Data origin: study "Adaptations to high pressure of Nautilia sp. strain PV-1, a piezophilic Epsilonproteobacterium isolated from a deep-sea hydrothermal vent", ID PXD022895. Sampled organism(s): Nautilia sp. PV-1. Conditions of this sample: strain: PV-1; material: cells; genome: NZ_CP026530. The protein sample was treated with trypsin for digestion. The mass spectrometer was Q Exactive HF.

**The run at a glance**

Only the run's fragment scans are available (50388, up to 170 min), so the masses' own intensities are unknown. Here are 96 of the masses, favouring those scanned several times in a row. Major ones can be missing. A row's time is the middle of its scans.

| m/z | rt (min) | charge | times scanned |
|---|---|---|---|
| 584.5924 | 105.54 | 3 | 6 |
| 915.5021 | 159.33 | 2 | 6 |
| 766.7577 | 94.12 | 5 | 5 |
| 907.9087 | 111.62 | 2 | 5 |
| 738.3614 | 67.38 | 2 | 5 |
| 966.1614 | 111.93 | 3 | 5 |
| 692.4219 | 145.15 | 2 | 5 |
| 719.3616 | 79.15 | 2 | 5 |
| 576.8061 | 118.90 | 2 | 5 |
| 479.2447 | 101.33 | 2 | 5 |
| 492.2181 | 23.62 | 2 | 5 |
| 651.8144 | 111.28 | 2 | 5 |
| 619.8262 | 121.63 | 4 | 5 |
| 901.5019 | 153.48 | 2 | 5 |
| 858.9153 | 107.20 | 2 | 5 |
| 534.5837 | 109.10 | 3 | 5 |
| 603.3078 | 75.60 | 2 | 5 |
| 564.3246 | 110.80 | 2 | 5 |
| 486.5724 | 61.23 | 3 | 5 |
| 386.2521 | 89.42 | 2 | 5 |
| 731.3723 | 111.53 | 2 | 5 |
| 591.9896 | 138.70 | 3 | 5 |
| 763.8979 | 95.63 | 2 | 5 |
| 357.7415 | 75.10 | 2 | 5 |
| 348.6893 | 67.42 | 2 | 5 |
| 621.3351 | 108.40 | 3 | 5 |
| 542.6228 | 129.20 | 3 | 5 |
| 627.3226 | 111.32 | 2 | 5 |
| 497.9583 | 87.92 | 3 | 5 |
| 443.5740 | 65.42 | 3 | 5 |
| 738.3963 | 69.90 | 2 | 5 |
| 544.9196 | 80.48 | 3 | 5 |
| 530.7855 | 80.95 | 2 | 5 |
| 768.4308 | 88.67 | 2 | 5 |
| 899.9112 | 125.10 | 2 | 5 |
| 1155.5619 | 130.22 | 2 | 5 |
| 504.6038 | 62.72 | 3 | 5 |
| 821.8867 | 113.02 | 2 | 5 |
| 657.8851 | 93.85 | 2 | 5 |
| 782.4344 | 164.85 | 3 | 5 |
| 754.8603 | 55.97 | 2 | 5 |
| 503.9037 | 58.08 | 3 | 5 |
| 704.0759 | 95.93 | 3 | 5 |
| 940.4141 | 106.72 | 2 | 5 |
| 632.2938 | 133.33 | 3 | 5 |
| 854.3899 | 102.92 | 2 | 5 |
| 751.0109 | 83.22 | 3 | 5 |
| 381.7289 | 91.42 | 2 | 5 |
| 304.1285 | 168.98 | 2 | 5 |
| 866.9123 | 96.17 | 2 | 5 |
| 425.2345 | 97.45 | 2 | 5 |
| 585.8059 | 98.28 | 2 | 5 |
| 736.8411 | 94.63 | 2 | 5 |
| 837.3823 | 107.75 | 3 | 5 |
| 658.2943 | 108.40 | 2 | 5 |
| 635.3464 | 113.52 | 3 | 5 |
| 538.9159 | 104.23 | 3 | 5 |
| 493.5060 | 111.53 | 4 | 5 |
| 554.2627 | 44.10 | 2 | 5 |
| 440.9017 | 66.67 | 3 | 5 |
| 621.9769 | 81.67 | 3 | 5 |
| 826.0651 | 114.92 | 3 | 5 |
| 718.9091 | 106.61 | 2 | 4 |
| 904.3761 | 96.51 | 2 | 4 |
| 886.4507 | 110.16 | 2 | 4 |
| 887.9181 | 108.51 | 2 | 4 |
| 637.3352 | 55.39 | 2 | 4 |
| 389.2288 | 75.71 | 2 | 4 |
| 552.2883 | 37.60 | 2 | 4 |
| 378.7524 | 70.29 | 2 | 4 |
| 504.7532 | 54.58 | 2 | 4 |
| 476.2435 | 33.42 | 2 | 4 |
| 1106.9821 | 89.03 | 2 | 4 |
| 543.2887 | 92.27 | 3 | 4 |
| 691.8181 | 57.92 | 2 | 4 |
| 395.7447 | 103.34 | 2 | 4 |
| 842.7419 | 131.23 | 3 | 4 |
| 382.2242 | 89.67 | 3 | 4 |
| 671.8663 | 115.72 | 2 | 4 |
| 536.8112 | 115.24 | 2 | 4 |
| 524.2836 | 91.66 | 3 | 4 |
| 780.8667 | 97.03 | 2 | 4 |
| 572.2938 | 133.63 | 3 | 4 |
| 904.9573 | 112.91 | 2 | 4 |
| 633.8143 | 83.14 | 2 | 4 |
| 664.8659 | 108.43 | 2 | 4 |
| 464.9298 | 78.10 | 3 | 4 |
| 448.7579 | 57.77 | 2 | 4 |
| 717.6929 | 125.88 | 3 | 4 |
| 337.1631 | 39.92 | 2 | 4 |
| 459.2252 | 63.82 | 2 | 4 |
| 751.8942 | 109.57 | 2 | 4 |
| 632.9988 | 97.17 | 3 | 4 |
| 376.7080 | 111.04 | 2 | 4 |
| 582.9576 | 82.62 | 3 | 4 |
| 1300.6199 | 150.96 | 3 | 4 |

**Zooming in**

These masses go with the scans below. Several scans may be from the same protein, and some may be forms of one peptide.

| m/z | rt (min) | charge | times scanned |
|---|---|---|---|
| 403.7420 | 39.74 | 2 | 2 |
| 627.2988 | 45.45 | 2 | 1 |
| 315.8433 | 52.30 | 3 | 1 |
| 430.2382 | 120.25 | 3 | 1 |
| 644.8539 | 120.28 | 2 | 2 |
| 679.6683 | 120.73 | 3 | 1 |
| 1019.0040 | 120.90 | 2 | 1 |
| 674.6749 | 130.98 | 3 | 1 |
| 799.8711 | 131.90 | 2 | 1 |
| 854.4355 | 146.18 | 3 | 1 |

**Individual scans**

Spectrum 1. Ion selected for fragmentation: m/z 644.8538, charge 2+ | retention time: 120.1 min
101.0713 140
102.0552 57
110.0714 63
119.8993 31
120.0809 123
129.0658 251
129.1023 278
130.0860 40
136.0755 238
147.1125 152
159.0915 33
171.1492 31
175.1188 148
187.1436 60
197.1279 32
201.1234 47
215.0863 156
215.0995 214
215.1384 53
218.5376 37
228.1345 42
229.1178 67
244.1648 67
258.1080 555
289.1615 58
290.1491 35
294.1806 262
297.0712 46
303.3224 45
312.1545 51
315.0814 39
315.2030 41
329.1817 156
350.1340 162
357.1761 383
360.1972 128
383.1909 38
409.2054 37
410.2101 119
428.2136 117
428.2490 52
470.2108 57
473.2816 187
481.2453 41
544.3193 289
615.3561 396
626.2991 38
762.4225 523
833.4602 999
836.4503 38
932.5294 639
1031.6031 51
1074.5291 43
Fragment annotation:
* 101.07 = a2
* 102.06 = imm E
* 120.08 = imm F
* 129.07 = b2
* 175.12 = y1
* 201.12 = int EV-CO
* 229.12 = int EV
* 258.11 = b3
* 289.16 = y2
* 290.15 = int AFA
* 329.18 = a4
* 357.18 = b4
* 360.20 = y3
* 473.28 = y4
* 544.32 = y5
* 615.36 = y6
* 762.42 = y7
* 833.46 = y8
* 932.53 = y9
* 1031.60 = y10
Sequence: GAEVVAFAAIANR
Est. probability: 0.99
Protein: Orotate phosphoribosyltransferase (pyrE, B9L7A1, Nautilia profundicola)

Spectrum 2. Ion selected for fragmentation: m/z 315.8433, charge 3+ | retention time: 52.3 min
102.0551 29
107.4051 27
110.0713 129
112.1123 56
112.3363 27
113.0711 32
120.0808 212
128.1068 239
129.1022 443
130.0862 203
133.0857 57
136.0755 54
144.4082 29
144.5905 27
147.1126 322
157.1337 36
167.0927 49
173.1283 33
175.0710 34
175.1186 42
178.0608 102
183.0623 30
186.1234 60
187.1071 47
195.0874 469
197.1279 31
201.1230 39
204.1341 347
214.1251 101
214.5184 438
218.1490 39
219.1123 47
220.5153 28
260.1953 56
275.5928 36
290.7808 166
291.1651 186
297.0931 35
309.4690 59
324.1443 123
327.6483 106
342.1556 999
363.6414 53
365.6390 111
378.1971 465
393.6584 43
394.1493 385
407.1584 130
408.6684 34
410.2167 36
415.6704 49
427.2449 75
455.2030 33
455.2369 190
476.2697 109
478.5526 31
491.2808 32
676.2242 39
Fragment annotation:
* 110.07 = imm H
* 120.08 = imm F
* 129.10 = y1-H2O
* 130.09 = y1-NH3
* 147.11 = y1
* 167.09 = a2
* 173.13 = int LS-CO
* 175.07 = int SS
* 186.12 = y2-H2O
* 187.11 = y2-NH3
* 195.09 = b2
* 201.12 = int LS
* 204.13 = y2
* 291.17 = y3
* 324.14 = b3-H2O
* 342.16 = b3
* 378.20 = y4
* 427.24 = a4
* 455.24 = b4
* 491.28 = y5
Sequence: GHFLLSSGK
Est. probability: 0.99
Protein: Orotate phosphoribosyltransferase (pyrE, B9L7A1, Nautilia profundicola)

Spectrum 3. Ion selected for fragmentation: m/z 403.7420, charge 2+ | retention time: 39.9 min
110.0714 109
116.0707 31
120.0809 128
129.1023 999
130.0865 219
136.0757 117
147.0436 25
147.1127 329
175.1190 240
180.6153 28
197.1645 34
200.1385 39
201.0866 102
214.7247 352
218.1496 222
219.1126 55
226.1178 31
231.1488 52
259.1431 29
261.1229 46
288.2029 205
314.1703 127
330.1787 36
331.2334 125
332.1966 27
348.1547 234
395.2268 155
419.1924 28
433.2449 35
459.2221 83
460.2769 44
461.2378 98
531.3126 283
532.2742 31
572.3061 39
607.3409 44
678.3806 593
Fragment annotation:
* 120.08 = imm F
* 129.10 = y1-H2O
* 130.09 = y1-NH3
* 147.11 = y1
* 200.14 = b2
* 218.15 = y2
* 314.17 = int ELA
* 330.18 = b3-NH3
* 331.23 = y3
* 348.15 = int AFE
* 395.23 = precursor-NH3++
* 459.22 = b4-NH3
* 460.28 = y4
* 461.24 = int AFEL
* 572.31 = b5-NH3
* 607.34 = y5
* 678.38 = y6
Sequence: KAFELAK
Est. probability: 0.99
Protein: Tetratricopeptide repeat domain protein (NAMH_1413, B9L617, Nautilia profundicola)

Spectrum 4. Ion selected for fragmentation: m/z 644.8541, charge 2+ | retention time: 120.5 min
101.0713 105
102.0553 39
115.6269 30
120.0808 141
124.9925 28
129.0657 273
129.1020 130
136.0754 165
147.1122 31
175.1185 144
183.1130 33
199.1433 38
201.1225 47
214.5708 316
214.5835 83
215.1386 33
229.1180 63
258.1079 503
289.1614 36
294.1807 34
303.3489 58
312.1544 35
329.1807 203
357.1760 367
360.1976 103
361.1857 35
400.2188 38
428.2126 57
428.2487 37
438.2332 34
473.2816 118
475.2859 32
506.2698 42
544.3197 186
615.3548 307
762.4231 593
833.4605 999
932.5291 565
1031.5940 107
Same precursor as scan 1 and at about the same time. Shared peaks include scan 1's y3, y4, y5, y6, y7, y8, y9 and y10.
Fragment annotation:
* 101.07 = a2
* 102.06 = imm E
* 120.08 = imm F
* 129.07 = b2
* 175.12 = y1
* 199.14 = int VV
* 201.12 = int EV-CO
* 229.12 = int EV
* 258.11 = b3
* 289.16 = y2
* 329.18 = a4
* 357.18 = b4
* 360.20 = y3
* 361.19 = int AFAA
* 438.23 = b5-H2O
* 473.28 = y4
* 544.32 = y5
* 615.35 = y6
* 762.42 = y7
* 833.46 = y8
* 932.53 = y9
* 1031.59 = y10
Sequence: GAEVVAFAAIANR
Est. probability: 0.99
Protein: Orotate phosphoribosyltransferase (pyrE, B9L7A1, Nautilia profundicola)

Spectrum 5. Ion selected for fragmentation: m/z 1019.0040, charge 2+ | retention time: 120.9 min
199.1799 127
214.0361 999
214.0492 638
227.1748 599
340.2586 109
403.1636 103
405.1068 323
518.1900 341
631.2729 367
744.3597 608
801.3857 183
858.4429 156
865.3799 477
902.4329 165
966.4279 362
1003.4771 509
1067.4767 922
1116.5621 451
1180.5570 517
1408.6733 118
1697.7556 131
Fragment annotation:
* 199.18 = a2
* 227.17 = b2
* 340.26 = b3
* 403.16 = int IC[Carbamidomethyl]E
* 405.11 = int C[Carbamidomethyl]ED
* 518.19 = int IC[Carbamidomethyl]ED
* 744.36 = b6
* 801.39 = y9-CH4SO
* 865.38 = y9
* 902.43 = y10-CH4SO
* 966.43 = y10
* 1003.48 = y11-CH4SO
* 1067.48 = y11
* 1116.56 = y12-CH4SO
* 1180.56 = y12
* 1408.67 = y14
* 1697.76 = y16
Sequence: ILIC[Carbamidomethyl]EDIITTGGSAM[Oxidation]EAAR
Est. probability: 0.90
Protein: Orotate phosphoribosyltransferase (pyrE, B9L7A1, Nautilia profundicola)

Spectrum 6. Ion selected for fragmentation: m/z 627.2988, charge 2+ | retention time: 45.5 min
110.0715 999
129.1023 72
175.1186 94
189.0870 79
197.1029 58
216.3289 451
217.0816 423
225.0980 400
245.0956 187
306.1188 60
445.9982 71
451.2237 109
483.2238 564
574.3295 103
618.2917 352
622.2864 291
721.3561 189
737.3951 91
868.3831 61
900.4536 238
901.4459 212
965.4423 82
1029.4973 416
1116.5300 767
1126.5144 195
Fragment annotation:
* 110.07 = imm H
* 175.12 = y1
* 197.10 = a2
* 225.10 = b2
* 574.33 = y5
* 618.29 = precursor-H2O++
* 737.40 = y6
* 900.45 = y7
* 1029.50 = y8
* 1116.53 = y9
Sequence: HSEYYLQSAR
Est. probability: 0.99
Protein: Orotate phosphoribosyltransferase (pyrE, B9L7A1, Nautilia profundicola)
Probable co-eluting peptide: SEAPM[Oxidation]VGTGMEK, charge 2, m/z 626.78; its peaks: b2 217.08, y6 622.29, y7 721.36, y8 868.38, y9 965.44

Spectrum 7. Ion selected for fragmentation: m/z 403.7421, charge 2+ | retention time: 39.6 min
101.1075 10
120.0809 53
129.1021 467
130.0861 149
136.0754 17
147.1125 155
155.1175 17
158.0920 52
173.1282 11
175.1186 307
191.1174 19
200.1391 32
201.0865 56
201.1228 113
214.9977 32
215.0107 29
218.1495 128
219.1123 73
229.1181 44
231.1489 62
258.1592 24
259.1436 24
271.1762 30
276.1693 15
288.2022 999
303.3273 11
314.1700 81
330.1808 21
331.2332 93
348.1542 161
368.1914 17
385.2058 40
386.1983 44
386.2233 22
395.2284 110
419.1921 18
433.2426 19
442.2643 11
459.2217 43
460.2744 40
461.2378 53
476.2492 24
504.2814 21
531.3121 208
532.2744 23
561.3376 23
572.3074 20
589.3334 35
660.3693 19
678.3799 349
The same precursor as scan 3 and at about the same time. Recurring here: scan 3's b2, y1, y2, y3, y4 and y6.
Fragment annotation:
* 101.11 = a1
* 120.08 = imm F
* 129.10 = y1-H2O
* 130.09 = y1-NH3
* 147.11 = y1
* 200.14 = b2
* 201.12 = y2-NH3
* 218.15 = y2
* 314.17 = int ELA
* 330.18 = b3-NH3
* 331.23 = y3
* 348.15 = int AFE
* 395.23 = precursor-NH3++
* 442.26 = y4-H2O
* 459.22 = b4-NH3
* 460.27 = y4
* 461.24 = int AFEL
* 476.25 = b4
* 561.34 = a5
* 572.31 = b5-NH3
* 589.33 = b5
* 660.37 = b6
* 678.38 = y6
Sequence: KAFELAK
Est. probability: 0.99
Protein: Tetratricopeptide repeat domain protein (NAMH_1413, B9L617, Nautilia profundicola)

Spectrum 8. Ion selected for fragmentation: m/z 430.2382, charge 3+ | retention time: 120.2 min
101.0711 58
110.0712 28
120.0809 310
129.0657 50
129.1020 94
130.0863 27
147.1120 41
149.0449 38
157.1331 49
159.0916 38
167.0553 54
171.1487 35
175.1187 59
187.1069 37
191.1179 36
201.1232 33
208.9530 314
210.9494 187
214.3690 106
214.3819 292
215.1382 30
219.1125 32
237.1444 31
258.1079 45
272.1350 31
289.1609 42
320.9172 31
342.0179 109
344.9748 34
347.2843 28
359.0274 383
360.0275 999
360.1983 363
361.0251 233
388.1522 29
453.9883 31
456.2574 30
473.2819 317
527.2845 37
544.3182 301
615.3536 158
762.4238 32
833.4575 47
The same neutral mass as scan 1, in a different charge state and at about the same time. The peaks in common include that scan's y1, y2, y3, y4, y5, y6, y7 and y8.
Fragment annotation:
* 101.07 = a2
* 120.08 = imm F
* 129.07 = b2
* 175.12 = y1
* 237.14 = y4++
* 258.11 = b3
* 272.14 = y2-NH3
* 289.16 = y2
* 360.20 = y3
* 456.26 = y4-NH3
* 473.28 = y4
* 527.28 = b6
* 544.32 = y5
* 615.35 = y6
* 762.42 = y7
* 833.46 = y8
Sequence: GAEVVAFAAIANR
Est. probability: 0.99
Protein: Orotate phosphoribosyltransferase (pyrE, B9L7A1, Nautilia profundicola)

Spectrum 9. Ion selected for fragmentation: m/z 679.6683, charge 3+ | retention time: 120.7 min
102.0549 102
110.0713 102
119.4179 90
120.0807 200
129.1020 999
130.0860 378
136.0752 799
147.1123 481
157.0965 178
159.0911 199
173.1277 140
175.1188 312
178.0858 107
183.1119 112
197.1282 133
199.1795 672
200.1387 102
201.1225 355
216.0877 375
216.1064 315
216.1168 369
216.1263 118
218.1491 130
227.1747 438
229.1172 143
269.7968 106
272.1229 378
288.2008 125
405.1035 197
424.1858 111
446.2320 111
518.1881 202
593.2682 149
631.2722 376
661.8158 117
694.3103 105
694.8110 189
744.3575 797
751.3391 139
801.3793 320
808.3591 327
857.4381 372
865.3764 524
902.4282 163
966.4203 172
Same neutral mass as scan 5, in a different charge state and at about the same time. The peaks in common include scan 5's b2, b6, y9 and y10.
Fragment annotation:
* 102.05 = imm E
* 175.12 = y1
* 199.18 = a2
* 227.17 = b2
* 272.12 = int EAA
* 405.10 = int C[Carbamidomethyl]ED
* 424.19 = y9-H2O++
* 446.23 = y4
* 518.19 = int IC[Carbamidomethyl]ED
* 593.27 = y5
* 744.36 = b6
* 751.34 = y7
* 801.38 = y9-CH4SO
* 808.36 = y8
* 857.44 = b7
* 865.38 = y9
* 902.43 = y10-CH4SO
* 966.42 = y10
Sequence: ILIC[Carbamidomethyl]EDIITTGGSAM[Oxidation]EAAR
Est. probability: 0.99
Protein: Orotate phosphoribosyltransferase (pyrE, B9L7A1, Nautilia profundicola)

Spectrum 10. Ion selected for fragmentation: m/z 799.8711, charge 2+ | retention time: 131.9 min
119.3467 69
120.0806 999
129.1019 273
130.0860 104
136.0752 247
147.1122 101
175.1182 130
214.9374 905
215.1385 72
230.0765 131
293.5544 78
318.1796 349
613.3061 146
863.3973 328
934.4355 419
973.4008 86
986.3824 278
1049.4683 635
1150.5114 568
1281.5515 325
Fragment annotation:
* 120.08 = imm F
* 136.08 = imm Y
* 175.12 = y1
* 318.18 = b3
* 613.31 = y4
* 863.40 = y6
* 934.44 = y7
* 1049.47 = y8
* 1150.51 = y9
* 1281.55 = y10
Sequence: LGFMTDASYFYQR
Est. probability: 0.99
Protein: Tetratricopeptide repeat domain protein (NAMH_1413, B9L617, Nautilia profundicola)

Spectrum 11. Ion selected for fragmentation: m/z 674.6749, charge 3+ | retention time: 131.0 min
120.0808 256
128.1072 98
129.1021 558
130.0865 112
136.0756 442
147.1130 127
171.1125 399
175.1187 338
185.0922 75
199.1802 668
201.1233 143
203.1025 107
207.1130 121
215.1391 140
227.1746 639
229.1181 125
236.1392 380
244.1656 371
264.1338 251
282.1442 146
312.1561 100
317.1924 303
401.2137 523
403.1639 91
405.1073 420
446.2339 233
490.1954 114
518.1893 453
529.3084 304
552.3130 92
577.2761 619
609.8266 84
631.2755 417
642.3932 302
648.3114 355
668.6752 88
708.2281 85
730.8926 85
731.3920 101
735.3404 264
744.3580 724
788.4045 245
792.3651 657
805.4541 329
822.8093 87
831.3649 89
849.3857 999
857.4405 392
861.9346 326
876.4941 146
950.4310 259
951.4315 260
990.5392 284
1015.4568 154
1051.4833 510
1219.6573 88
Fragment annotation:
* 175.12 = y1
* 185.09 = int TT-H2O
* 199.18 = a2
* 201.12 = int DI-CO
* 203.10 = int TT
* 215.14 = int IT
* 227.17 = b2
* 229.12 = int DI
* 317.19 = y3
* 403.16 = int IC[Carbamidomethyl]E
* 405.11 = int C[Carbamidomethyl]ED
* 446.23 = y4
* 518.19 = int IC[Carbamidomethyl]ED
* 577.28 = y5
* 648.31 = y6
* 735.34 = y7
* 744.36 = b6
* 792.37 = y8
* 849.39 = y9
* 857.44 = b7
* 950.43 = y10
* 951.43 = y10 isotope
* 1051.48 = y11
Sequence: ILIC[Carbamidomethyl]EDIITTGGSAMEAAR via the M+1 peak
Est. probability: 0.99
Protein: Orotate phosphoribosyltransferase (pyrE, B9L7A1, Nautilia profundicola)

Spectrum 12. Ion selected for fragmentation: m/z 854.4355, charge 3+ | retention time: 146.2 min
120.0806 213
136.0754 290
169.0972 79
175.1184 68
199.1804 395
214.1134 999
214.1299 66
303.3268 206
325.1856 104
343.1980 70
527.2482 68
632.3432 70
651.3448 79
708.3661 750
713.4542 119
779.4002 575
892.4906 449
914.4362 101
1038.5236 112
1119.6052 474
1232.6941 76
Fragment annotation:
* 136.08 = imm Y
* 169.10 = int PA
* 175.12 = y1
* 651.34 = y5
* 708.37 = y6
* 779.40 = y7
* 892.49 = y8
* 914.44 = b9
* 1119.61 = y11
* 1232.69 = y12
Sequence: EAGIEVDTVC[Carbamidomethyl]SPAIGGLLAGYELAR
Est. probability: 0.90
Protein: Orotate phosphoribosyltransferase (pyrE, B9L7A1, Nautilia profundicola)

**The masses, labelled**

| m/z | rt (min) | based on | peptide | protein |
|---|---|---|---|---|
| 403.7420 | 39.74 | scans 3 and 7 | KAFELAK | Tetratricopeptide repeat domain protein (B9L617) |
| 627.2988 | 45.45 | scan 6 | HSEYYLQSAR | pyrE |
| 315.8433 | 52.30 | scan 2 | GHFLLSSGK | pyrE |
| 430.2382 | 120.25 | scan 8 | GAEVVAFAAIANR | pyrE |
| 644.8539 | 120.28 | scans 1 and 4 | GAEVVAFAAIANR | pyrE |
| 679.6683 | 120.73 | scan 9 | ILIC[Carbamidomethyl]EDIITTGGSAM[Oxidation]EAAR | pyrE |
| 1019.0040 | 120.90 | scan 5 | ILIC[Carbamidomethyl]EDIITTGGSAM[Oxidation]EAAR | pyrE |
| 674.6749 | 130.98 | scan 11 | ILIC[Carbamidomethyl]EDIITTGGSAMEAAR via the M+1 peak | pyrE |
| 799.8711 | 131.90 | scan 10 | LGFMTDASYFYQR | Tetratricopeptide repeat domain protein (B9L617) |
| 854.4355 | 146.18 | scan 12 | EAGIEVDTVC[Carbamidomethyl]SPAIGGLLAGYELAR | pyrE |

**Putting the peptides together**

- Scans 1, 2, 4, 5, 6, 8, 9, 11 and 12: 5 peptides of Orotate phosphoribosyltransferase (pyrE, B9L7A1, Nautilia profundicola). These scans cover residues 17-35, 56-80, 110-128 and 134-146 of its 203 residues.
- Scans 3, 7 and 10: 2 peptides of Tetratricopeptide repeat domain protein (NAMH_1413, B9L617, Nautilia profundicola). These scans cover residues 251-263 and 352-358 of its 756 residues.